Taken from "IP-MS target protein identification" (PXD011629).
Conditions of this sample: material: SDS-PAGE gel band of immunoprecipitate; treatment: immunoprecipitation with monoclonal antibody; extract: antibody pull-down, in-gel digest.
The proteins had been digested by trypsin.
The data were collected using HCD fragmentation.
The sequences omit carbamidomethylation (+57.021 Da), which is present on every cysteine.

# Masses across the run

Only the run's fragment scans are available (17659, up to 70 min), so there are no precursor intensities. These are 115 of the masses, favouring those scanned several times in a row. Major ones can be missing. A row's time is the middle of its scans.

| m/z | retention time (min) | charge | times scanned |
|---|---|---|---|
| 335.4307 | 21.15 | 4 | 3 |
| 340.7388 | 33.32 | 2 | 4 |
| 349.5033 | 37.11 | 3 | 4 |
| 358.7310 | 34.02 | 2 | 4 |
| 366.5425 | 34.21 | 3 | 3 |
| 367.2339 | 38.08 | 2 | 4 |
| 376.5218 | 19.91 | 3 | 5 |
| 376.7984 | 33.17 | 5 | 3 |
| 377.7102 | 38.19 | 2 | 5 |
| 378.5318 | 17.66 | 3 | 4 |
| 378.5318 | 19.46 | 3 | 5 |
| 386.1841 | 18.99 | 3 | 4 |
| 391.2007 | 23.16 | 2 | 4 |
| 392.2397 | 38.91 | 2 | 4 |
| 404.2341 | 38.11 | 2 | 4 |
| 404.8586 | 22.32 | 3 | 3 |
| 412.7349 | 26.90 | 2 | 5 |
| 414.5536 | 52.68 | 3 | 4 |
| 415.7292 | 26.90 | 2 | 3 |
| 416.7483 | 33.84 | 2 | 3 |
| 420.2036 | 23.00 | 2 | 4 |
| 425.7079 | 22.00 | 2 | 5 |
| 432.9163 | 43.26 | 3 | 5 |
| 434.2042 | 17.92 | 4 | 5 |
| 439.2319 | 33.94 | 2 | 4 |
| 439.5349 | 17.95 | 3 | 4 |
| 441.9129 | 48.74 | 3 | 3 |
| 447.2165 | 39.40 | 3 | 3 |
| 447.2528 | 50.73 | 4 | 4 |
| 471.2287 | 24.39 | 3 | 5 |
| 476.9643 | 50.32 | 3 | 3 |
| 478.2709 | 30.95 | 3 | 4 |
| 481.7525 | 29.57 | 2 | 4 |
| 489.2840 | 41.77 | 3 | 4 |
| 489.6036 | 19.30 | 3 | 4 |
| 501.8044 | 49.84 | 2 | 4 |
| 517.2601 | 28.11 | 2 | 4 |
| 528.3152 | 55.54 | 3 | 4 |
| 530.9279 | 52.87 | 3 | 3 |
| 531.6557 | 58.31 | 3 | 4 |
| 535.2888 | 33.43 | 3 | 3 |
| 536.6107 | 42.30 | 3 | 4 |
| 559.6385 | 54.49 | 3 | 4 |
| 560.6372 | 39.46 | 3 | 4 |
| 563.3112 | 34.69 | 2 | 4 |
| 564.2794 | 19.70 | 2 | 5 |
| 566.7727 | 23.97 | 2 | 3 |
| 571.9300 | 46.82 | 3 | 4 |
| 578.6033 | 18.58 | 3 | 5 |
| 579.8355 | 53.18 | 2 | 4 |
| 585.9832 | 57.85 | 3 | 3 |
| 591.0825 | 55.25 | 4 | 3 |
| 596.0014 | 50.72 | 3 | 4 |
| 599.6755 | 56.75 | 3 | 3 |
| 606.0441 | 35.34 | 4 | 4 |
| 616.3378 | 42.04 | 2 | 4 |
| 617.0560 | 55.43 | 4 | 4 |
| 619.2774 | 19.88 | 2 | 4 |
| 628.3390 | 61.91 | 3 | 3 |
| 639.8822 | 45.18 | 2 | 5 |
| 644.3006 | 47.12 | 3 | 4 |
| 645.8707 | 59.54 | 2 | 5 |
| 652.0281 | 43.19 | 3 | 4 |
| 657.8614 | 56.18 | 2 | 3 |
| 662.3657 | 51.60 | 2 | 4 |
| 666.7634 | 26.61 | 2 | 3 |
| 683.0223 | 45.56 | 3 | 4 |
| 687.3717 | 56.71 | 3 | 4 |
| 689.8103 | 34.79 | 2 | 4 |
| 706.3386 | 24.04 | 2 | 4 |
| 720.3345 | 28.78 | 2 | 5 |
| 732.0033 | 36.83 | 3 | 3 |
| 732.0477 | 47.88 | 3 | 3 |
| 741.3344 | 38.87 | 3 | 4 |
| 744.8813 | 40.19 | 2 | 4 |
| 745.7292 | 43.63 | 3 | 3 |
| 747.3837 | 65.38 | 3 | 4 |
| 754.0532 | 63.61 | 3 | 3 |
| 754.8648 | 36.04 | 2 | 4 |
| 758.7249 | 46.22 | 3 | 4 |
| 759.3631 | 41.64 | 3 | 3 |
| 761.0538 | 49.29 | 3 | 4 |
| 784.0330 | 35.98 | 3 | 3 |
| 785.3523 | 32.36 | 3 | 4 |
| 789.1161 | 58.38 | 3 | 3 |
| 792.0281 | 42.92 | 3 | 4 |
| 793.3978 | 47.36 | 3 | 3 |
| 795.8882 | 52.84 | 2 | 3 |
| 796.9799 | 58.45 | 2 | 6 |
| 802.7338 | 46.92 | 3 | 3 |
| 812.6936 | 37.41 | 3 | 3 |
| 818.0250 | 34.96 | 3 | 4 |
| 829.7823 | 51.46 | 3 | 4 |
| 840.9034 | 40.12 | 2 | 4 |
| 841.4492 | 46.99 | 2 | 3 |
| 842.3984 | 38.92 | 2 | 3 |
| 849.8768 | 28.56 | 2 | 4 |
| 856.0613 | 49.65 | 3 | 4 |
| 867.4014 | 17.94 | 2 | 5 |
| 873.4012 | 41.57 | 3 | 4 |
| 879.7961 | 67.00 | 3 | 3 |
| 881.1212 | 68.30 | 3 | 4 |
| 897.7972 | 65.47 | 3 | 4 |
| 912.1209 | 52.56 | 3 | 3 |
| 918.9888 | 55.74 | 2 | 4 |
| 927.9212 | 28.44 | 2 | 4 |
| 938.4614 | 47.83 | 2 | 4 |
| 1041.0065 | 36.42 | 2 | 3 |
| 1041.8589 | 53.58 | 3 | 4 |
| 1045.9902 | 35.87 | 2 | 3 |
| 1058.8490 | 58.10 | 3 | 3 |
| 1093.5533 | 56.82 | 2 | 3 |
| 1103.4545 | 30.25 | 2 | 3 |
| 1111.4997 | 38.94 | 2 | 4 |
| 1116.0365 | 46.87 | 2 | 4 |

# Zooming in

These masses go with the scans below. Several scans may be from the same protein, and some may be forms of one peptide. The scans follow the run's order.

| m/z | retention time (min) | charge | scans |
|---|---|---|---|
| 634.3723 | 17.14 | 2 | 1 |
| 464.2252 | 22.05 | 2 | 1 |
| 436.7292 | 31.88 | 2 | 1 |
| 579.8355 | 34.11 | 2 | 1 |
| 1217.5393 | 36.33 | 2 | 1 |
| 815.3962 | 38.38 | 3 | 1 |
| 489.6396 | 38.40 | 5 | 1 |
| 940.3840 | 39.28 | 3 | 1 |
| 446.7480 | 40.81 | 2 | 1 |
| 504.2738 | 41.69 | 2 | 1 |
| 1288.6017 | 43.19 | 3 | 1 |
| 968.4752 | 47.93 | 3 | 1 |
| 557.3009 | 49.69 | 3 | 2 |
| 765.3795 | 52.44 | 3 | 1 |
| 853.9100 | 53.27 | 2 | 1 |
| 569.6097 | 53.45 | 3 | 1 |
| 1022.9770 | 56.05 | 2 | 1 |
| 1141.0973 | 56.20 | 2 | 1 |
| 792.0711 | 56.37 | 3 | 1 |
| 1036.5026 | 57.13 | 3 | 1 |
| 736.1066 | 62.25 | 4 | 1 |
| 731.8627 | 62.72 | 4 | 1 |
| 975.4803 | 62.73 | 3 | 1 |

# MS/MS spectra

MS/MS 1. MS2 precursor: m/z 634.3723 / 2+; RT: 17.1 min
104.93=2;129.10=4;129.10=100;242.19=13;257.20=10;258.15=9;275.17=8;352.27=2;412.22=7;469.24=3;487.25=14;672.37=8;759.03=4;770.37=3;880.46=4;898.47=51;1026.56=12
Peaks accounted for:
| m/z | ion |
|---|---|
| 275.17 | y2 +QK |
| 487.25 | y4 +PD |
| 672.37 | y6 +GK |
| 898.47 | y8 +PE |
| 1026.56 | y9 +K |
| 242.19 | b2 +IK |
| 129.10 | y1-H2O |
| 258.15 | y2-NH3 |
| 469.24 | y4-H2O |
| 880.46 | y8-H2O |
| 352.27 | b3-H2O |
| 257.20 | int(KK) |
| 412.22 | int(KPEG) |
First choice: IKKPEGKPDQK
Reliability: 0.99
From: Matrin-3 (MATR3, P43243, Homo sapiens)

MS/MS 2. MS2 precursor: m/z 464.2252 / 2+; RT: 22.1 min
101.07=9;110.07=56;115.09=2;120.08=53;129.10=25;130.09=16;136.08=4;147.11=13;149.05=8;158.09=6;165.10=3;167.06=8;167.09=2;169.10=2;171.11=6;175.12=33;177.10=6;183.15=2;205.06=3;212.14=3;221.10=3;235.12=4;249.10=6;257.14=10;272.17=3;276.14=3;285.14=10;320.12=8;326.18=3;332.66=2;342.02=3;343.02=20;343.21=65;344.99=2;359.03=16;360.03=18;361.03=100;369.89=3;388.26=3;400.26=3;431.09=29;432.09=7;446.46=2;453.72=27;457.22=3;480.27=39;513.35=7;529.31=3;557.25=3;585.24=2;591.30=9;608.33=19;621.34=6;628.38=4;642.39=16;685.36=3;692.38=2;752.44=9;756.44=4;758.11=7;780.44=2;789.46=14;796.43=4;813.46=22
Peaks accounted for:
| m/z | ion |
|---|---|
| 175.12 | y1 +R |
| 343.21 | y3 +PA |
| 480.27 | y4 +H |
| 608.33 | y5 +Q |
| 320.12 | b3 +DGF |
| 585.24 | b5 +QH |
| 158.09 | y1-NH3 |
| 326.18 | y3-NH3 |
| 591.30 | y5-NH3 |
| 557.25 | a5 |
| 101.07 | Q immonium |
| 110.07 | H immonium |
| 120.08 | F immonium |
First choice: DGFQHPAR
Reliability: 0.98
From: Cell division cycle and apoptosis regulator protein 1 (CCAR1, Q8IX12, Homo sapiens)

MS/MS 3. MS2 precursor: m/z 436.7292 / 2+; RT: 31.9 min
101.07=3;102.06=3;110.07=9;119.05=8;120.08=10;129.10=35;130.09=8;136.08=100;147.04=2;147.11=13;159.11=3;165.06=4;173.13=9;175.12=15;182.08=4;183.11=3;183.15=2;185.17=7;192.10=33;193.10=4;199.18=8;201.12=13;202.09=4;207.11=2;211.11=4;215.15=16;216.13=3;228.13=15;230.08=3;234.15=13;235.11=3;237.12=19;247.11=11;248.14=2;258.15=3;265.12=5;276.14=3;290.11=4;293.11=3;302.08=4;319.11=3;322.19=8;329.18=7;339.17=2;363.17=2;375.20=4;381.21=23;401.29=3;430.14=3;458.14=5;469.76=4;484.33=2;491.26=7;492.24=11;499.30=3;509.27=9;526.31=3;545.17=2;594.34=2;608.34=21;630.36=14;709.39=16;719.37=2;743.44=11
Peaks accounted for:
| m/z | ion |
|---|---|
| 147.11 | y1 +K |
| 234.15 | y2 +S |
| 381.21 | y3 +F |
| 509.27 | y4 +Q |
| 608.34 | y5 +V |
| 709.39 | y6 +T |
| 265.12 | b2 +YT |
| 492.24 | b4 +VQ |
| 129.10 | y1-H2O |
| 130.09 | y1-NH3 |
| 216.13 | y2-H2O |
| 491.26 | y4-H2O |
| 247.11 | b2-H2O |
| 237.12 | a2 |
| 173.13 | int(TV-CO) |
| 183.11 | int(TV-H2O) |
| 201.12 | int(TV) |
| 207.11 | int(FS-CO) |
| 228.13 | int(VQ) |
| 235.11 | int(FS) |
| 248.14 | int(QF-CO) |
| 276.14 | int(QF) |
| 329.18 | int(TVQ) |
| 363.17 | int(QFS) |
| 375.20 | int(VQF) |
| 101.07 | Q immonium |
| 120.08 | F immonium |
| 136.08 | Y immonium |
First choice: YTVQFSK
Reliability: 0.99
From: Cell division cycle and apoptosis regulator protein 1 (CCAR1, Q8IX12, Homo sapiens)

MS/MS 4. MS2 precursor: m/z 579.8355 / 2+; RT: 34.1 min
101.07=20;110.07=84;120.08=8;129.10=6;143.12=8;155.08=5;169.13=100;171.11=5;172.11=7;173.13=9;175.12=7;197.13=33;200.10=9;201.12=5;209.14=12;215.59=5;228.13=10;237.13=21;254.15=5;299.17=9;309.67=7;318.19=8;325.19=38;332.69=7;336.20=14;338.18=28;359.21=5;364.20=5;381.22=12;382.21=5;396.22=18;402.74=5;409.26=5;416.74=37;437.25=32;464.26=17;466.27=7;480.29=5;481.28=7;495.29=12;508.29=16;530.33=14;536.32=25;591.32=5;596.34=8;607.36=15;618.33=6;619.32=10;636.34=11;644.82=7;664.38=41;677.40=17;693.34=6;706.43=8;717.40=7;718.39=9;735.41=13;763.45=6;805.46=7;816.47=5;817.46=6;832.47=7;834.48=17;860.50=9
Peaks accounted for:
| m/z | ion |
|---|---|
| 175.12 | y1 +R |
| 338.18 | y2 +Y |
| 466.27 | y3 +K |
| 664.38 | y5 +TP |
| 332.69 | y5 2+ |
| 834.48 | y7 +GL |
| 228.13 | b2 +LN |
| 325.19 | b3 +P |
| 382.21 | b4 +G |
| 495.29 | b5 +L |
| 596.34 | b6 +T |
| 816.47 | y7-H2O |
| 817.46 | y7-NH3 |
| 364.20 | b4-H2O |
First choice: LNPGLTPKYR
Reliability: 0.99
From: mannose-6-phosphate isomerase (A0A804NKI2, Zea mays)

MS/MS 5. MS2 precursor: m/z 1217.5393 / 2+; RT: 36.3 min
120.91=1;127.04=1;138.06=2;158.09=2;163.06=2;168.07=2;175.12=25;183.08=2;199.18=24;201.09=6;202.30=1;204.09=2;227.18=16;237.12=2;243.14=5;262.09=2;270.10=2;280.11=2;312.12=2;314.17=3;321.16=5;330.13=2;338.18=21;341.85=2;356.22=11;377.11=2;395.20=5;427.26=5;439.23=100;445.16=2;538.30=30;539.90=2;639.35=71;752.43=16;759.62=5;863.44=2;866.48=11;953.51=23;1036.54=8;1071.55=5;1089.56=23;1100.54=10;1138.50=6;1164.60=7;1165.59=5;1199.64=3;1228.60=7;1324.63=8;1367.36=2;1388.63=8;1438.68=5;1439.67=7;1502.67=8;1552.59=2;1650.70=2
Peaks accounted for:
| m/z | ion |
|---|---|
| 175.12 | y1 +R |
| 338.18 | y2 +Y |
| 439.23 | y3 +T |
| 538.30 | y4 +V |
| 639.35 | y5 +T |
| 752.43 | y6 +I |
| 866.48 | y7 +N |
| 953.51 | y8 +S |
| 1100.54 | y9 +M(ox) |
| 1228.60 | y10 +Q |
| 1388.63 | y11 +C |
| 1502.67 | y12 +N |
| 227.18 | b2 +LI |
| 356.22 | b3 +E |
| 427.26 | b4 +A |
| 158.09 | y1-NH3 |
| 321.16 | y2-NH3 |
| 1036.54 | y9-CH4SO |
| 1164.60 | y10-CH4SO |
| 1324.63 | y11-CH4SO |
| 1438.68 | y12-CH4SO |
| 199.18 | a2 |
| 183.08 | int(EA-H2O) |
| 201.09 | int(EA) |
| 243.14 | int(IE) |
| 262.09 | int(NM(ox)) |
| 312.12 | int(EAE-H2O) |
| 314.17 | int(IEA) |
| 330.13 | int(EAE) |
| 377.11 | int(DNM(ox)) |
| 445.16 | int(EAED) |
| 1439.67 | y12-CH4SO iso1 |
First choice: LIEAEDNM(ox)NCQM(ox)SNITVTYR
Reliability: 0.99
From: Small nuclear ribonucleoprotein Sm D3 (SNRPD3, P62318, Homo sapiens)

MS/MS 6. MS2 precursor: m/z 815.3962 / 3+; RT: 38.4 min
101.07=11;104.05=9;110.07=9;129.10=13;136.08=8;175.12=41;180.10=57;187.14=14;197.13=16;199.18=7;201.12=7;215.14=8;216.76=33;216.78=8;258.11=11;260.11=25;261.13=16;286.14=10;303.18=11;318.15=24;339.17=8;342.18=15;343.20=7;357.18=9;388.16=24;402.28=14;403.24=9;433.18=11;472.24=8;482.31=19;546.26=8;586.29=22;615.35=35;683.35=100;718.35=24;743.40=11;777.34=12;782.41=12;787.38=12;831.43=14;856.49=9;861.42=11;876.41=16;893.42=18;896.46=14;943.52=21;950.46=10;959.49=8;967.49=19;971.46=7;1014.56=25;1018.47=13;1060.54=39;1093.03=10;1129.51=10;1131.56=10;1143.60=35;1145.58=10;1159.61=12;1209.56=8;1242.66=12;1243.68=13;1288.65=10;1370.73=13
Peaks accounted for:
| m/z | ion |
|---|---|
| 175.12 | y1 +R |
| 402.28 | y3 +VK |
| 971.46 | y8 |
| 1209.56 | y10 +TH |
| 787.38 | y14 2+ |
| 893.42 | y16 2+ +PD |
| 261.13 | b2 +IM(ox) |
| 318.15 | b3 +G |
| 546.26 | b5 +LD |
| 861.42 | y16-CH4SO 2+ |
| 197.13 | b2-CH4SO |
| 104.05 | M immonium |
| 110.07 | H immonium |
| 136.08 | Y immonium |
First choice: IM(ox)GLDLPDGGHLTHGYM(ox)SDVKR
Reliability: 0.90
From: Serine hydroxymethyltransferase, mitochondrial (SHMT2, P34897, Homo sapiens)
Likely interfering peptide: TLQEVTQLSQEAQR, charge 2, m/z 815.92; its peaks: b2 215.14, y2 303.18, b3 343.20, b4 472.24, y6 718.35, y7 831.43, y8 959.49, y9 1060.54, y10 1159.61, y11 1288.65

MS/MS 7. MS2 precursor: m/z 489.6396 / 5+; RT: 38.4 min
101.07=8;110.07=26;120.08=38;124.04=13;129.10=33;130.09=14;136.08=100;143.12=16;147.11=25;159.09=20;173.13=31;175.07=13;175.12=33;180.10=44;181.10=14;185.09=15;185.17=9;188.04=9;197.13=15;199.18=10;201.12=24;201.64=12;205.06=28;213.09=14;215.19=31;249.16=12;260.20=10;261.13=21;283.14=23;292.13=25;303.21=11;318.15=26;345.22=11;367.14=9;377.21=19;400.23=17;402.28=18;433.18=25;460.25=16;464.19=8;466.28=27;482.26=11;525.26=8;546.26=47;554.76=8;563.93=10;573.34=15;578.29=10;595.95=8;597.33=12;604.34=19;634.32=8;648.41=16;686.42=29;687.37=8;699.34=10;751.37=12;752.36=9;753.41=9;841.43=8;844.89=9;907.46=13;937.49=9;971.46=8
The same neutral mass as scan 6, at another charge and at about the same time. Shared peaks include scan 6's b2, b3, b5, y1, y3 and y8.
Peaks accounted for:
| m/z | ion |
|---|---|
| 175.12 | y1 +R |
| 303.21 | y2 +K |
| 402.28 | y3 +V |
| 201.64 | y3 2+ |
| 604.34 | y5 +SD |
| 751.37 | y6 +M(ox) |
| 971.46 | y8 +GY |
| 554.76 | y9 2+ +H |
| 525.26 | y14 3+ |
| 844.89 | y15 2+ +D |
| 595.95 | y16 3+ +P |
| 261.13 | b2 +IM(ox) |
| 318.15 | b3 +G |
| 546.26 | b5 +LD |
| 907.46 | y8-CH4SO |
| 197.13 | b2-CH4SO |
| 482.26 | b5-CH4SO |
| 367.14 | int(DGGH) |
| 433.18 | int(M(ox)GLD) |
| 464.19 | int(PDGGH) |
| 110.07 | H immonium |
| 136.08 | Y immonium |
First choice: IM(ox)GLDLPDGGHLTHGYM(ox)SDVKR
Reliability: 0.99
From: Serine hydroxymethyltransferase, mitochondrial (SHMT2, P34897, Homo sapiens)

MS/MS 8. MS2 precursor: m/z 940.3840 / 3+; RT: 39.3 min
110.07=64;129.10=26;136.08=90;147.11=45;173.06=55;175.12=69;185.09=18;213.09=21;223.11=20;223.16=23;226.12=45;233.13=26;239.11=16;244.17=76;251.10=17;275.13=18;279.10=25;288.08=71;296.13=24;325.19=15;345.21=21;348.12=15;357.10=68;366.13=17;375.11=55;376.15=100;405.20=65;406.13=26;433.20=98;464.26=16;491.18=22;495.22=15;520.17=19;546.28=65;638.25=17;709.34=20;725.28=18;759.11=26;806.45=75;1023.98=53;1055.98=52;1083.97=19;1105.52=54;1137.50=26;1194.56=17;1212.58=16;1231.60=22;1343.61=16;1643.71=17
Peaks accounted for:
| m/z | ion |
|---|---|
| 147.11 | y1 +K |
| 244.17 | y2 +P |
| 345.21 | y3 +T |
| 806.45 | y7 |
| 1643.71 | y14 |
| 173.06 | b2 +DG |
| 288.08 | b3 +D |
| 375.11 | b4 +S |
| 129.10 | y1-H2O |
| 464.26 | y4-H2O |
| 233.13 | y4-NH3 2+ |
| 1194.56 | y10-NH3 |
| 357.10 | b4-H2O |
| 520.17 | b5-H2O |
| 325.19 | int(PQV) |
| 348.12 | int(DSY-H2O) |
| 366.13 | int(DSY) |
| 376.15 | int(YDP) |
| 406.13 | int(EEM(ox)) |
| 491.18 | int(DPYD) |
| 725.28 | int(PYDFSD) |
| 110.07 | H immonium |
| 136.08 | Y immonium |
First choice: DGDSYDPYDFSDTEEEM(ox)PQVHTPK via the M+1 peak
Reliability: 0.90
From: DNA replication licensing factor MCM3 (MCM3, P25205, Homo sapiens)

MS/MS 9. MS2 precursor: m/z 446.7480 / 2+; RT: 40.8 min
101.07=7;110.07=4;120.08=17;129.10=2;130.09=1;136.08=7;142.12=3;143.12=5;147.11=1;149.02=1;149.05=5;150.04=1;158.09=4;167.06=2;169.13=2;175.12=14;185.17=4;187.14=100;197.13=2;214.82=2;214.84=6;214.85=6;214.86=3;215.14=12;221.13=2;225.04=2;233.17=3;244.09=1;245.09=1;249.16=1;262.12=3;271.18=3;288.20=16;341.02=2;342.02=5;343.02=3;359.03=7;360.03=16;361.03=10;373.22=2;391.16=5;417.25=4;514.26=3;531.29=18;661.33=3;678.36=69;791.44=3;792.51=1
Peaks accounted for:
| m/z | ion |
|---|---|
| 175.12 | y1 +R |
| 288.20 | y2 +L |
| 417.25 | y3 +E |
| 531.29 | y4 +N |
| 678.36 | y5 +F |
| 791.44 | y6 +L |
| 215.14 | b2 +TL |
| 158.09 | y1-NH3 |
| 271.18 | y2-NH3 |
| 514.26 | y4-NH3 |
| 661.33 | y5-NH3 |
| 197.13 | b2-H2O |
| 187.14 | a2 |
| 244.09 | int(NE) |
| 262.12 | int(FN) |
| 391.16 | int(FNE) |
| 120.08 | F immonium |
First choice: TLFNELR
Reliability: 0.99
From: Transmembrane protein 33 (TMEM33, P57088, Homo sapiens)

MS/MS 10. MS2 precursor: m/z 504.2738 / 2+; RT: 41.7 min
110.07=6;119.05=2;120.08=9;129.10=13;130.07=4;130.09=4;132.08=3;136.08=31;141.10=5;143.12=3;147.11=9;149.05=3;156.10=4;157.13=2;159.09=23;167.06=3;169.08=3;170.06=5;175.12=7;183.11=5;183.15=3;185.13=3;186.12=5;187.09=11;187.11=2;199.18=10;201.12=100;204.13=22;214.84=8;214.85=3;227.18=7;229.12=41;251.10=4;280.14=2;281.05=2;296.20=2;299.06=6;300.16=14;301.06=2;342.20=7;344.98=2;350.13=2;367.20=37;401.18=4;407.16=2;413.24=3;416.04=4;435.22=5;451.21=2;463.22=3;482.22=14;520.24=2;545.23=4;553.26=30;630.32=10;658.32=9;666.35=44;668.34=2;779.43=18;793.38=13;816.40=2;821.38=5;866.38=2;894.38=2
Peaks accounted for:
| m/z | ion |
|---|---|
| 147.11 | y1 +K |
| 204.13 | y2 +G |
| 367.20 | y3 +Y |
| 482.22 | y4 +D |
| 553.26 | y5 +A |
| 666.35 | y6 +L |
| 779.43 | y7 +I |
| 229.12 | b2 +DL |
| 342.20 | b3 +I |
| 129.10 | y1-H2O |
| 130.09 | y1-NH3 |
| 186.12 | y2-H2O |
| 187.11 | y2-NH3 |
| 201.12 | a2 |
| 157.13 | int(LA-CO) |
| 185.13 | int(LA) |
| 199.18 | int(LI-CO) |
| 227.18 | int(LI) |
| 300.16 | int(LAD) |
| 350.13 | int(ADY) |
| 407.16 | int(ADYG) |
| 413.24 | int(ILAD) |
| 463.22 | int(LADY) |
| 136.08 | Y immonium |
First choice: DLILADYGK
Reliability: 0.99
From: Pre-mRNA-processing-splicing factor 8 (PRPF8, Q6P2Q9, Homo sapiens)

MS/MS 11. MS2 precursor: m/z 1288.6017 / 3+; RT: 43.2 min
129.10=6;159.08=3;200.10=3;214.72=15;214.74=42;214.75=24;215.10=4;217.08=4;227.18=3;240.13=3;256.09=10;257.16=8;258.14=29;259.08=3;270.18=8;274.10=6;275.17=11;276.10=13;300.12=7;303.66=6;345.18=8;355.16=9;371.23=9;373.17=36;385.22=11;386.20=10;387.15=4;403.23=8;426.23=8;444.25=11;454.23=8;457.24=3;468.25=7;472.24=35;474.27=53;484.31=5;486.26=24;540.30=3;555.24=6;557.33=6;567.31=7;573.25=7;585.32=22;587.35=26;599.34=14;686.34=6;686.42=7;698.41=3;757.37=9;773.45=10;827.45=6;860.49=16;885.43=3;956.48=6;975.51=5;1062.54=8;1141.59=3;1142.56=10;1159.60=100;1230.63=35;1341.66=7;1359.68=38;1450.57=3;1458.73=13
Peaks accounted for:
| m/z | ion |
|---|---|
| 275.17 | y2 +QK |
| 403.23 | y3 +Q |
| 474.27 | y4 +A |
| 587.35 | y5 +I |
| 686.42 | y6 +V |
| 773.45 | y7 +S |
| 860.49 | y8 +S |
| 975.51 | y9 +D |
| 1062.54 | y10 +S |
| 1159.60 | y11 +P |
| 1230.63 | y12 +A |
| 1359.68 | y13 +E |
| 215.10 | b2 +VD |
| 373.17 | b4 +TG |
| 472.24 | b5 +V |
| 585.32 | b6 +I |
| 698.41 | b7 +L |
| 827.45 | b8 +E |
| 1142.56 | b11 +EGE |
| 129.10 | y1-H2O |
| 257.16 | y2-H2O |
| 258.14 | y2-NH3 |
| 385.22 | y3-H2O |
| 386.20 | y3-NH3 |
| 457.24 | y4-NH3 |
| 1141.59 | y11-H2O |
| 1341.66 | y13-H2O |
| 355.16 | b4-H2O |
| 454.23 | b5-H2O |
| 567.31 | b6-H2O |
| 345.18 | a4 |
| 444.25 | a5 |
| 557.33 | a6 |
| 159.08 | int(TG) |
| 200.10 | int(AQ) |
| 217.08 | int(DT) |
| 227.18 | int(IL) |
| 256.09 | int(DTG-H2O) |
| 270.18 | int(GVI) |
| 274.10 | int(DTG) |
| 276.10 | int(M(ox)Q) |
| 300.12 | int(PSD) |
| 371.23 | int(ELK) |
| 387.15 | int(PSDS) |
| 486.26 | int(ELKD) |
| 573.25 | int(PSDSSV) |
First choice: VDTGVILEEGELKDDGEDSEM(ox)QVEAPSDSSVIAQQK
Reliability: 0.99
From: Cleavage and polyadenylation specificity factor subunit 2 (CPSF2, Q9P2I0, Homo sapiens)

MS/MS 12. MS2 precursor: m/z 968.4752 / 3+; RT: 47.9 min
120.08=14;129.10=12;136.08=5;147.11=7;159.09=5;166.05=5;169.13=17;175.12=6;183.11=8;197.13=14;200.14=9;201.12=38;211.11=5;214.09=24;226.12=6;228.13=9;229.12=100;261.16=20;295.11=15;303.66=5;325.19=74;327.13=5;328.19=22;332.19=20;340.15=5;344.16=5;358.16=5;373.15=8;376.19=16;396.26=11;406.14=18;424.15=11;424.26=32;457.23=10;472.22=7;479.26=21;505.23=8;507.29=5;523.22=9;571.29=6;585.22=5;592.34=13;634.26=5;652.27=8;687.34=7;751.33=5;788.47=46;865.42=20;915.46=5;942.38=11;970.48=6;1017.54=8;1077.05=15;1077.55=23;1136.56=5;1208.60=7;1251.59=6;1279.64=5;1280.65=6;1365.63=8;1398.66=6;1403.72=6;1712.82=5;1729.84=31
Peaks accounted for:
| m/z | ion |
|---|---|
| 147.11 | y1 +K |
| 261.16 | y2 +N |
| 332.19 | y3 +A |
| 479.26 | y4 +F |
| 592.34 | y5 +L |
| 788.47 | y7 +PV |
| 1017.54 | y9 +ND |
| 1403.72 | y12 +EEK |
| 1729.84 | y15 +PND |
| 865.42 | y15 2+ |
| 1077.05 | y19 2+ |
| 229.12 | b2 +VE |
| 328.19 | b3 +V |
| 457.23 | b4 +E |
| 751.33 | b6 +FM(ox) |
| 129.10 | y1-H2O |
| 1712.82 | y15-NH3 |
| 970.48 | y17-NH3 2+ |
| 211.11 | b2-H2O |
| 687.34 | b6-CH4SO |
| 201.12 | a2 |
| 169.13 | int(PV-CO) |
| 197.13 | int(PV) |
| 200.14 | int(VQ-CO) |
| 228.13 | int(VQ) |
| 295.11 | int(FM(ox)) |
| 325.19 | int(PVQ) |
| 327.13 | int(PND) |
| 340.15 | int(EVE-H2O) |
| 344.16 | int(M(ox)PV) |
| 358.16 | int(EVE) |
| 376.19 | int(VEF) |
| 406.14 | int(EFM(ox)-H2O) |
| 424.15 | int(EFM(ox)) |
| 424.26 | int(PVQV) |
| 472.22 | int(M(ox)PVQ) |
| 505.23 | int(EVEF) |
| 523.22 | int(VEFM(ox)) |
| 585.22 | int(PNDEE) |
| 120.08 | F immonium |
| 1077.55 | y19 2+ iso1 |
First choice: VEVEFM(ox)PVQVPNDEEKNDPVLFANK
Reliability: 0.99
From: Lysophosphatidylcholine acyltransferase 2 (LPCAT2, Q7L5N7, Homo sapiens)

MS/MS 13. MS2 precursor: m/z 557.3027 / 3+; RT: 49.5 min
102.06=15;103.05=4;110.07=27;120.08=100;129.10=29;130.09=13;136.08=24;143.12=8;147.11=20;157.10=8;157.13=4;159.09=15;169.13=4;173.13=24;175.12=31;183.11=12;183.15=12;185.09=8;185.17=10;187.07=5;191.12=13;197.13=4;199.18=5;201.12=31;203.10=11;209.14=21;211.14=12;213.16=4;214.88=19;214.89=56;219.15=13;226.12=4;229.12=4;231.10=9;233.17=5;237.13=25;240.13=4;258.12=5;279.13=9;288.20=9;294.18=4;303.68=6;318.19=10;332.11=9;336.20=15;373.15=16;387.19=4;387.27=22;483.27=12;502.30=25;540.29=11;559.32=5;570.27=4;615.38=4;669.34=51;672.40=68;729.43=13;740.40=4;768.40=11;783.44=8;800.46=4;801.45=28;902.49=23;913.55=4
Peaks accounted for:
| m/z | ion |
|---|---|
| 175.12 | y1 +R |
| 288.20 | y2 +L |
| 387.27 | y3 +V |
| 502.30 | y4 +D |
| 615.38 | y5 +L |
| 672.40 | y6 +G |
| 801.45 | y7 +E |
| 902.49 | y8 +T |
| 237.13 | b2 +HV |
| 336.20 | b3 +V |
| 483.27 | b4 +F |
| 540.29 | b5 +G |
| 669.34 | b6 +E |
| 768.40 | b7 +V |
| 783.44 | y7-H2O |
| 318.19 | b3-H2O |
| 209.14 | a2 |
| 173.13 | int(VT-CO) |
| 183.11 | int(VT-H2O) |
| 185.17 | int(VL-CO) |
| 187.07 | int(GE) |
| 201.12 | int(VT) |
| 203.10 | int(TE-CO) |
| 213.16 | int(VL) |
| 229.12 | int(EV) |
| 231.10 | int(TE) |
| 102.06 | E immonium |
| 110.07 | H immonium |
| 120.08 | F immonium |
First choice: HVVFGEVTEGLDVLR
Reliability: 0.99
From: Peptidyl-prolyl cis-trans isomerase E (PPIE, Q9UNP9, Homo sapiens)

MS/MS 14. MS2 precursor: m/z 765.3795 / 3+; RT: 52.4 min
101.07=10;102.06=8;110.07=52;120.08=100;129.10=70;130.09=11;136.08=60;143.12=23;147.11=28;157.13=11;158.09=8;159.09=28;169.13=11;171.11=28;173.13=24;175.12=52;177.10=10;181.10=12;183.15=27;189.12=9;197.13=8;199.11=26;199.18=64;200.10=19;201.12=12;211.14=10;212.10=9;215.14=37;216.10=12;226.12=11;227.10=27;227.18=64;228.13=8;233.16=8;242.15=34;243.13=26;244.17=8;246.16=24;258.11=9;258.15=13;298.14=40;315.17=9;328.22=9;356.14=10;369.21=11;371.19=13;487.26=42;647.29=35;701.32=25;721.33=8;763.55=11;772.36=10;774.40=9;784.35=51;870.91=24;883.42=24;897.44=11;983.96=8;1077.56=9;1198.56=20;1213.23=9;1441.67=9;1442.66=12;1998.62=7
Peaks accounted for:
| m/z | ion |
|---|---|
| 175.12 | y1 +R |
| 487.26 | y4 +PSQ |
| 647.29 | y5 +C |
| 784.35 | y6 +H |
| 883.42 | y7 +V |
| 1198.56 | y10 +SDL |
| 1441.67 | y12 +GW |
| 721.33 | y12 2+ |
| 870.91 | y15 2+ +AVE |
| 983.96 | y17 2+ +PE |
| 227.18 | b2 +LL |
| 328.22 | b3 +T |
| 158.09 | y1-NH3 |
| 199.18 | a2 |
| 298.14 | int(PEA) |
| 101.07 | Q immonium |
| 102.06 | E immonium |
| 110.07 | H immonium |
| 159.09 | W immonium |
| 1442.66 | y12 iso1 |
First choice: LLTPEAVEGWSDLVHCPSQR
Reliability: 0.99
From: Divergent protein kinase domain 2A (DIPK2A, Q8NDZ4, Homo sapiens)

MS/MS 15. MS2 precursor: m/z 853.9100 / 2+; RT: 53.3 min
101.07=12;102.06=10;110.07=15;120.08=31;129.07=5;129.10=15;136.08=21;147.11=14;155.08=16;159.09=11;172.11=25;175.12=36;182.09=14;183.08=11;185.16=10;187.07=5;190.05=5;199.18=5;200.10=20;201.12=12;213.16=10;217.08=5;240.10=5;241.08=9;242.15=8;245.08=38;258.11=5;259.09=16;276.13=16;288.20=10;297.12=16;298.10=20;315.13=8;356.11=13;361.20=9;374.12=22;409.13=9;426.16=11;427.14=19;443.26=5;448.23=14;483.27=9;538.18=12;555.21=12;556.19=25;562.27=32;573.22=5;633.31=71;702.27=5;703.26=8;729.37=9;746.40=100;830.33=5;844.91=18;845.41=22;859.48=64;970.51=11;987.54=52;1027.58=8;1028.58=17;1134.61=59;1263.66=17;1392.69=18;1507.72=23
Peaks accounted for:
| m/z | ion |
|---|---|
| 175.12 | y1 +R |
| 361.20 | y2 +W |
| 448.23 | y3 +S |
| 562.27 | y4 +N |
| 633.31 | y5 +A |
| 746.40 | y6 +L |
| 859.48 | y7 +I |
| 987.54 | y8 +Q |
| 1134.61 | y9 +F |
| 1263.66 | y10 +E |
| 1392.69 | y11 +E |
| 1507.72 | y12 +D |
| 200.10 | b2 +QA |
| 315.13 | b3 +D |
| 573.22 | b5 +EE |
| 729.37 | y6-NH3 |
| 970.51 | y8-NH3 |
| 182.09 | b2-H2O |
| 183.08 | b2-NH3 |
| 297.12 | b3-H2O |
| 298.10 | b3-NH3 |
| 426.16 | b4-H2O |
| 427.14 | b4-NH3 |
| 555.21 | b5-H2O |
| 556.19 | b5-NH3 |
| 702.27 | b6-H2O |
| 703.26 | b6-NH3 |
| 830.33 | b7-H2O |
| 101.07 | a1 |
| 172.11 | a2 |
| 844.91 | precursor-H2O 2+ |
| 845.41 | precursor-NH3 2+ |
| 187.07 | int(AD) |
| 217.08 | int(DE-CO) |
| 241.08 | int(EE-H2O) |
| 242.15 | int(QI) |
| 245.08 | int(DE) |
| 259.09 | int(EE) |
| 276.13 | int(FQ) |
| 356.11 | int(DEE-H2O) |
| 374.12 | int(DEE) |
| 102.06 | E immonium |
| 120.08 | F immonium |
| 159.09 | W immonium |
First choice: QADEEFQILANSWR
Reliability: 0.99
From: Dolichyl-diphosphooligosaccharide--protein glycosyltransferase subunit MAGT1 (MAGT1, Q9H0U3, Homo sapiens)

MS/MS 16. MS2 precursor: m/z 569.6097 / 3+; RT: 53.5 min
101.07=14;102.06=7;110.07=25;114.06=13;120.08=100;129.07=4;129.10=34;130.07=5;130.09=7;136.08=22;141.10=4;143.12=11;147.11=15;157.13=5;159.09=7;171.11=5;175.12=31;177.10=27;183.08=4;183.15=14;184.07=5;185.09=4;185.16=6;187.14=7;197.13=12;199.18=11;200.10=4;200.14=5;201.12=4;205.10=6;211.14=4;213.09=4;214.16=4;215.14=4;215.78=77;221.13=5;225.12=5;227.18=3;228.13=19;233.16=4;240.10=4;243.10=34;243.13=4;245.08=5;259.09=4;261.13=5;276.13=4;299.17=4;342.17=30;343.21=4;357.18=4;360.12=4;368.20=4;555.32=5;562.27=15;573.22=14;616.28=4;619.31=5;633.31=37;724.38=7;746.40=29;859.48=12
The same neutral mass as scan 15, in a different charge state and at about the same time. Recurring here: scan 15's b2, b5, y1, y4, y5, y6 and y7.
Peaks accounted for:
| m/z | ion |
|---|---|
| 175.12 | y1 +R |
| 562.27 | y4 +NSW |
| 633.31 | y5 +A |
| 746.40 | y6 +L |
| 859.48 | y7 +I |
| 200.10 | b2 +QA |
| 573.22 | b5 +DEE |
| 616.28 | y5-NH3 |
| 183.08 | b2-NH3 |
| 101.07 | a1 |
| 299.17 | int(LAN) |
| 102.06 | E immonium |
| 120.08 | F immonium |
| 159.09 | W immonium |
First choice: QADEEFQILANSWR
Reliability: 0.99
From: Dolichyl-diphosphooligosaccharide--protein glycosyltransferase subunit MAGT1 (MAGT1, Q9H0U3, Homo sapiens)

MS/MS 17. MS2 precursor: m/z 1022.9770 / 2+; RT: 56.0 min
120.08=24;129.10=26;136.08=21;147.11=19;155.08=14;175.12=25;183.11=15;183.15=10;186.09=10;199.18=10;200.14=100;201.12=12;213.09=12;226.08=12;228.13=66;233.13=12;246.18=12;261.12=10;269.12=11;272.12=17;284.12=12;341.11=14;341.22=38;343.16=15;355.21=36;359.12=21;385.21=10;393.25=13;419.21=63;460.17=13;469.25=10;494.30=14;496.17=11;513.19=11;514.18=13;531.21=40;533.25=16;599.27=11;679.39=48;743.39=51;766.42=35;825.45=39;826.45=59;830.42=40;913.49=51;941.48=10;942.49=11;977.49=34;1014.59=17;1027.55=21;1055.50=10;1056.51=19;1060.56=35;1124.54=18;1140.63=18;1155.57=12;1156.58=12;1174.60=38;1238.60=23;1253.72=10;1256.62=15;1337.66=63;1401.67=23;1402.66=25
Peaks accounted for:
| m/z | ion |
|---|---|
| 175.12 | y1 +R |
| 419.21 | y3 +PM(ox) |
| 533.25 | y4 +N |
| 743.39 | y6 +PL |
| 830.42 | y7 +S |
| 977.49 | y8 +F |
| 1238.60 | y10 +NF |
| 1401.67 | y11 +Y |
| 531.21 | b5 |
| 355.21 | y3-CH4SO |
| 469.25 | y4-CH4SO |
| 679.39 | y6-CH4SO |
| 766.42 | y7-CH4SO |
| 913.49 | y8-CH4SO |
| 1060.56 | y9-CH4SO |
| 1174.60 | y10-CH4SO |
| 1337.66 | y11-CH4SO |
| 155.08 | b2-H2O |
| 284.12 | b3-H2O |
| 513.19 | b5-H2O |
| 514.18 | b5-NH3 |
| 341.11 | int(END-H2O) |
| 343.16 | int(NDI) |
| 359.12 | int(END) |
| 460.17 | int(TEND) |
| 120.08 | F immonium |
| 136.08 | Y immonium |
| 1402.66 | y11 iso1 |
First choice: ATENDIYNFFSPLNPM(ox)R
Reliability: 0.99
From: Heterogeneous nuclear ribonucleoprotein H2 (HNRNPH2, P55795, Homo sapiens)
Likely interfering peptide: NIILEEGKEILVGDVGQTVDDPYATFVK, charge 3, m/z 1021.54; its peaks: y1 147.11, b2 228.13, y2 246.18, b3 341.22, y3 393.25, y4 494.30, y7 825.45, y9 1055.50

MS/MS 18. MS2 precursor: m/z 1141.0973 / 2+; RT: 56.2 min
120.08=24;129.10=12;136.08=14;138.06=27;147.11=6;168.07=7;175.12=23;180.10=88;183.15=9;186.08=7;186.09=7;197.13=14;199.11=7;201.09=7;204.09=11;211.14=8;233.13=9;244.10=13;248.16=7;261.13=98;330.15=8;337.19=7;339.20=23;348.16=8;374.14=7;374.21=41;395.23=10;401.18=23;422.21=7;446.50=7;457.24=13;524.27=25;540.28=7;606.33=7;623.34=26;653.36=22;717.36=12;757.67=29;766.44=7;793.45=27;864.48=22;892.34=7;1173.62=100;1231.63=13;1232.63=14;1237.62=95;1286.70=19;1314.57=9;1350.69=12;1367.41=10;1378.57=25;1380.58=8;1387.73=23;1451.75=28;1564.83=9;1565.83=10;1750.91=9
Peaks accounted for:
| m/z | ion |
|---|---|
| 147.11 | y1 +K |
| 248.16 | y2 +T |
| 395.23 | y3 +F |
| 524.27 | y4 +E |
| 623.34 | y5 +V |
| 793.45 | y7 +GL |
| 864.48 | y8 +A |
| 1237.62 | y11 +PM(ox)E |
| 1350.69 | y12 +L |
| 1451.75 | y13 +T |
| 1564.83 | y14 +L |
| 261.13 | b2 +LM(ox) |
| 374.21 | b3 +I |
| 717.36 | b7 |
| 129.10 | y1-H2O |
| 1173.62 | y11-CH4SO |
| 1286.70 | y12-CH4SO |
| 197.13 | b2-CH4SO |
| 653.36 | b7-CH4SO |
| 233.13 | a2 |
| 183.15 | int(LP-CO) |
| 186.09 | int(GQ) |
| 201.09 | int(EA) |
| 211.14 | int(LP) |
| 330.15 | int(M(ox)IS-H2O) |
| 348.16 | int(M(ox)IS) |
| 374.14 | int(PM(ox)E) |
| 120.08 | F immonium |
| 1565.83 | y14 iso1 |
First choice: LM(ox)ISAGQLTLPM(ox)EAGLVEFTK
Reliability: 0.99
From: Lysophosphatidylcholine acyltransferase 2 (LPCAT2, Q7L5N7, Homo sapiens)

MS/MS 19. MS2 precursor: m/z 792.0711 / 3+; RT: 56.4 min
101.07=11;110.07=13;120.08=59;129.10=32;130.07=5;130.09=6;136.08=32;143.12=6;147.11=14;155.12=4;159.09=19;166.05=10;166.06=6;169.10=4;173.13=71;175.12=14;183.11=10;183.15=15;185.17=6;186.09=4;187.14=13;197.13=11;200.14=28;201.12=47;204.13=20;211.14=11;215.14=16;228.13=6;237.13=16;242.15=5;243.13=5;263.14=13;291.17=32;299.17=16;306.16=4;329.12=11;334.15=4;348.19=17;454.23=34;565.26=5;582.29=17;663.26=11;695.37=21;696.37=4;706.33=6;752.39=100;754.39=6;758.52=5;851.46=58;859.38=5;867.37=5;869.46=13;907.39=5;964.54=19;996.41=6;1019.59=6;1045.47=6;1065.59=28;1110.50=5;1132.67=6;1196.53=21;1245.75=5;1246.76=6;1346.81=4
Peaks accounted for:
| m/z | ion |
|---|---|
| 147.11 | y1 +K |
| 204.13 | y2 +G |
| 291.17 | y3 +S |
| 454.23 | y4 +Y |
| 582.29 | y5 +Q |
| 695.37 | y6 +L |
| 752.39 | y7 +G |
| 851.46 | y8 +V |
| 964.54 | y9 +L |
| 1065.59 | y10 +T |
| 201.12 | b2 +SL |
| 348.19 | b3 +F |
| 1196.53 | b9 |
| 129.10 | y1-H2O |
| 130.09 | y1-NH3 |
| 565.26 | y5-NH3 |
| 183.11 | b2-H2O |
| 173.13 | a2 |
| 187.14 | int(LT-CO) |
| 197.13 | int(LT-H2O) |
| 215.14 | int(LT) |
| 242.15 | int(LQ) |
| 243.13 | int(EL) |
| 299.17 | int(GLQ) |
| 306.16 | int(FW-CO) |
| 334.15 | int(FW) |
| 101.07 | Q immonium |
| 120.08 | F immonium |
| 136.08 | Y immonium |
| 159.09 | W immonium |
First choice: SLFWKEEM(ox)ELTLVGLQYSGK
Reliability: 0.99
From: ADP-ribosylation factor-like protein 8B (ARL8B, Q9NVJ2, Homo sapiens) (or a close relative)

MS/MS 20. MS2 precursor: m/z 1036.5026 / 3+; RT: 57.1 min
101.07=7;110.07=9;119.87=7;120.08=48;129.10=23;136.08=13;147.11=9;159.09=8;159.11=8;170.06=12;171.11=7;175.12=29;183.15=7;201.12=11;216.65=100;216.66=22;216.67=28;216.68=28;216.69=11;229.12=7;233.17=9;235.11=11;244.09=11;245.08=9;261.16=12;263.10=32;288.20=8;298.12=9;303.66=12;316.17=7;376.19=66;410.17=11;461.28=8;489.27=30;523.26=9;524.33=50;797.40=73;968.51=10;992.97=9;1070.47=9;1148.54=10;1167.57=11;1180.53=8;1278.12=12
Peaks accounted for:
| m/z | ion |
|---|---|
| 175.12 | y1 +R |
| 288.20 | y2 +L |
| 524.33 | y4 +HV |
| 968.51 | y8 |
| 797.40 | y13 2+ |
| 263.10 | b2 +FD |
| 376.19 | b3 +L |
| 489.27 | b4 +L |
| 235.11 | a2 |
| 461.28 | a4 |
| 201.12 | int(IS) |
| 229.12 | int(DL) |
| 233.17 | int(LF-CO) |
| 244.09 | int(DQ) |
| 261.16 | int(LF) |
| 101.07 | Q immonium |
| 110.07 | H immonium |
| 120.08 | F immonium |
First choice: FDLLFIM(ox)LDQM(ox)DPEQDREISDHVLR
Reliability: 0.90
From: DNA replication licensing factor MCM3 (MCM3, P25205, Homo sapiens)

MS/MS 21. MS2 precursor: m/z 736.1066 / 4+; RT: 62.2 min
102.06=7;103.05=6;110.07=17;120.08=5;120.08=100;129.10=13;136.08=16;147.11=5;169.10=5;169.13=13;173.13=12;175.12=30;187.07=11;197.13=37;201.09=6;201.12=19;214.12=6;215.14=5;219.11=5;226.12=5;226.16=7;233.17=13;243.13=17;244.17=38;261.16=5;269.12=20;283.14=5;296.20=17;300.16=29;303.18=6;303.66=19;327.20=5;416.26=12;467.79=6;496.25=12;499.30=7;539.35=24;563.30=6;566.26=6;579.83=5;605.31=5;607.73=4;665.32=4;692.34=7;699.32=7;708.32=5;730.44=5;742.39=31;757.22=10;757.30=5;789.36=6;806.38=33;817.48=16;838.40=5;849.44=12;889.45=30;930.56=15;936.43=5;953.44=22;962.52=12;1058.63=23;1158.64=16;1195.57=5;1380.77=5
Peaks accounted for:
| m/z | ion |
|---|---|
| 175.12 | y1 +R |
| 303.18 | y2 +Q |
| 416.26 | y3 +L |
| 563.30 | y4 +M(ox) |
| 692.34 | y5 +E |
| 806.38 | y6 +N |
| 1195.57 | y9 +ELF |
| 243.13 | b2 +LE |
| 708.32 | b12 2+ |
| 838.40 | b14 2+ +LF |
| 499.30 | y4-CH4SO |
| 742.39 | y6-CH4SO |
| 789.36 | y6-NH3 |
| 889.45 | y7-CH4SO |
| 936.43 | y7-NH3 |
| 699.32 | b12-H2O 2+ |
| 215.14 | a2 |
| 102.06 | E immonium |
| 110.07 | H immonium |
| 120.08 | F immonium |
First choice: LEDNKEHSFEVSLFAELFNEM(ox)LQR
Reliability: 0.90
From: Cell division cycle and apoptosis regulator protein 1 (CCAR1, Q8IX12, Homo sapiens)

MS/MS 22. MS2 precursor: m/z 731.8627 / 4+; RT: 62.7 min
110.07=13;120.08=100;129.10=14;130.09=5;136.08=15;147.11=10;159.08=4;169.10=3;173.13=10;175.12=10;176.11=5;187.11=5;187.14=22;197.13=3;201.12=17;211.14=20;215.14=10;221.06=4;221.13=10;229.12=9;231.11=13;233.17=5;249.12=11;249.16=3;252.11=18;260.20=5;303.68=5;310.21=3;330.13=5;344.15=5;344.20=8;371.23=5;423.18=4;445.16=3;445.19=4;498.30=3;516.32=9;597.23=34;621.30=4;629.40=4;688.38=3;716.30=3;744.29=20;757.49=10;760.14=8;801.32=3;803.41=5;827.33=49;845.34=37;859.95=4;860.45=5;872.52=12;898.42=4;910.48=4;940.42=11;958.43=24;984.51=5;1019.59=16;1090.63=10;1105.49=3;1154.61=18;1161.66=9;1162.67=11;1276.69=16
Peaks accounted for:
| m/z | ion |
|---|---|
| 147.11 | y1 +K |
| 260.20 | y2 +L |
| 516.32 | y4 +QQ |
| 629.40 | y5 +I |
| 757.49 | y6 +K |
| 872.52 | y7 +D |
| 1019.59 | y8 +F |
| 1090.63 | y9 +A |
| 1161.66 | y10 +A |
| 1276.69 | y11 +D |
| 688.38 | y12 2+ +V |
| 803.41 | y14 2+ +DD |
| 859.95 | y15 2+ +L |
| 910.48 | y16 2+ +T |
| 252.11 | b2 +HN |
| 597.23 | b5 +TED |
| 744.29 | b6 +F |
| 845.34 | b7 +T |
| 423.18 | b7 2+ |
| 958.43 | b8 +L |
| 1105.49 | b9 +F |
| 129.10 | y1-H2O |
| 130.09 | y1-NH3 |
| 371.23 | y3-NH3 |
| 498.30 | y4-H2O |
| 827.33 | b7-H2O |
| 940.42 | b8-H2O |
| 716.30 | a6 |
| 187.14 | int(TL-CO) |
| 197.13 | int(TL-H2O) |
| 201.12 | int(LD-CO) |
| 215.14 | int(TL) |
| 221.13 | int(FT-CO) |
| 229.12 | int(LD) |
| 231.11 | int(FT-H2O) |
| 249.12 | int(FT) |
| 330.13 | int(DDV) |
| 344.15 | int(LDD) |
| 445.16 | int(DDVD) |
| 445.19 | int(TLDD) |
| 110.07 | H immonium |
| 120.08 | F immonium |
| 860.45 | y15 2+ iso1 |
| 1162.67 | y10 iso1 |
First choice: HNTEDFTLFTLDDVDAAFDKIQQLK
Reliability: 0.99
From: Cleavage and polyadenylation specificity factor subunit 2 (CPSF2, Q9P2I0, Homo sapiens)

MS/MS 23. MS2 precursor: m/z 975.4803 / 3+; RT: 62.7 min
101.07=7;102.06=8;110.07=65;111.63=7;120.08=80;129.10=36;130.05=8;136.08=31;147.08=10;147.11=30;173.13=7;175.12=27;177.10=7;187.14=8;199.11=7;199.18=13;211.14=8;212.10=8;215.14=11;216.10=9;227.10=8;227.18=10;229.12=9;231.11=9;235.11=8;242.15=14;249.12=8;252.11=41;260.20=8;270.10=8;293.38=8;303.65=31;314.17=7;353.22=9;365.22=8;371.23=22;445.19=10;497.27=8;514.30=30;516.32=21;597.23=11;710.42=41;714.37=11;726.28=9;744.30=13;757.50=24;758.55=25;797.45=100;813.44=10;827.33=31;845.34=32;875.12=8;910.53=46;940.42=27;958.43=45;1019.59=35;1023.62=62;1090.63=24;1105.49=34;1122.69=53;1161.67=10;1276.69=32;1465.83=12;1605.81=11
Same neutral mass as scan 22, in a different charge state and at about the same time. The peaks in common include scan 22's y1, y2, y4, y6, y8, y9, y10 and y11.
Peaks accounted for:
| m/z | ion |
|---|---|
| 147.11 | y1 +K |
| 260.20 | y2 +L |
| 516.32 | y4 +QQ |
| 757.50 | y6 +KI |
| 1019.59 | y8 +FD |
| 1090.63 | y9 +A |
| 1161.67 | y10 +A |
| 1276.69 | y11 +D |
| 1605.81 | y14 +DDV |
| 252.11 | b2 +HN |
| 597.23 | b5 +TED |
| 744.30 | b6 +F |
| 845.34 | b7 +T |
| 958.43 | b8 +L |
| 1105.49 | b9 +F |
| 129.10 | y1-H2O |
| 371.23 | y3-NH3 |
| 726.28 | b6-H2O |
| 827.33 | b7-H2O |
| 940.42 | b8-H2O |
| 187.14 | int(TL-CO) |
| 215.14 | int(TL) |
| 216.10 | int(NT) |
| 229.12 | int(LD) |
| 231.11 | int(FT-H2O) |
| 242.15 | int(IQ) |
| 249.12 | int(FT) |
| 445.19 | int(TLDD) |
| 101.07 | Q immonium |
| 102.06 | E immonium |
| 110.07 | H immonium |
| 120.08 | F immonium |
First choice: HNTEDFTLFTLDDVDAAFDKIQQLK
Reliability: 0.99
From: Cleavage and polyadenylation specificity factor subunit 2 (CPSF2, Q9P2I0, Homo sapiens)
Likely interfering peptide: LLGSLDEVVLLSPVPELR, charge 2, m/z 975.07; its peaks: y1 175.12, b2 227.18, y4 514.30, y6 710.42, y7 797.45, y8 910.53, y9 1023.62, y10 1122.69, y13 1465.83

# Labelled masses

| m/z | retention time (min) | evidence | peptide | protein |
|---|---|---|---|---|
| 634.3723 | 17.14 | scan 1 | IKKPEGKPDQK | MATR3 |
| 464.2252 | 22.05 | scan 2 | DGFQHPAR | CCAR1 |
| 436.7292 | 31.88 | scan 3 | YTVQFSK | CCAR1 |
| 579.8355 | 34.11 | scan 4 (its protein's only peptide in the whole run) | LNPGLTPKYR | mannose-6-phosphate isomerase (A0A804NKI2) (rests on one peptide) |
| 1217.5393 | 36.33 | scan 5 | LIEAEDNM(ox)NCQM(ox)SNITVTYR | SNRPD3 |
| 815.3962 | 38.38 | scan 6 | IM(ox)GLDLPDGGHLTHGYM(ox)SDVKR | SHMT2 |
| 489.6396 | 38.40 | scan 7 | IM(ox)GLDLPDGGHLTHGYM(ox)SDVKR | SHMT2 |
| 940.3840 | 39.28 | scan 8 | DGDSYDPYDFSDTEEEM(ox)PQVHTPK via the M+1 peak | MCM3 |
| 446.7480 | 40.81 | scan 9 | TLFNELR | TMEM33 |
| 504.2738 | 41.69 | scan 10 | DLILADYGK | PRPF8 |
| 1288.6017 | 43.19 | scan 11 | VDTGVILEEGELKDDGEDSEM(ox)QVEAPSDSSVIAQQK | CPSF2 |
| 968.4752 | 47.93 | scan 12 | VEVEFM(ox)PVQVPNDEEKNDPVLFANK | LPCAT2 |
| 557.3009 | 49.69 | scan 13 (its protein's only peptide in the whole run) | HVVFGEVTEGLDVLR | PPIE (rests on one peptide) |
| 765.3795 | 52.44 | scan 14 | LLTPEAVEGWSDLVHCPSQR | DIPK2A |
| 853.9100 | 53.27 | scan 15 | QADEEFQILANSWR | MAGT1 |
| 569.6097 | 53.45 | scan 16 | QADEEFQILANSWR | MAGT1 |
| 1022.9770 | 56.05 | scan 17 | ATENDIYNFFSPLNPM(ox)R | HNRNPH2 |
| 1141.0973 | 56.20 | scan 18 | LM(ox)ISAGQLTLPM(ox)EAGLVEFTK | LPCAT2 |
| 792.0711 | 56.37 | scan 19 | SLFWKEEM(ox)ELTLVGLQYSGK | ARL8B (or a close relative) |
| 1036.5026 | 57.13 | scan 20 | FDLLFIM(ox)LDQM(ox)DPEQDREISDHVLR | MCM3 |
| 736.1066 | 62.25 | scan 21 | LEDNKEHSFEVSLFAELFNEM(ox)LQR | CCAR1 |
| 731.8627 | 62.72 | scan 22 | HNTEDFTLFTLDDVDAAFDKIQQLK | CPSF2 |
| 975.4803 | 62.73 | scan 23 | HNTEDFTLFTLDDVDAAFDKIQQLK | CPSF2 |

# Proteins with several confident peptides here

- Scans 2, 3 and 21: 3 peptides of Cell division cycle and apoptosis regulator protein 1 (CCAR1, Q8IX12, Homo sapiens). These scans cover residues 362-368, 476-483 and 757-780 of its 1150 residues.
- Scans 8 and 20: 2 peptides of DNA replication licensing factor MCM3 (MCM3, P25205, Homo sapiens). These scans cover residues 479-503 and 701-724 of its 808 residues.
- Scans 11, 22 and 23: 2 peptides of Cleavage and polyadenylation specificity factor subunit 2 (CPSF2, Q9P2I0, Homo sapiens). These scans cover residues 106-130 and 642-677 of its 782 residues.
- Scans 12 and 18: 2 peptides of Lysophosphatidylcholine acyltransferase 2 (LPCAT2, Q7L5N7, Homo sapiens). These scans cover residues 281-305 and 328-348 of its 544 residues.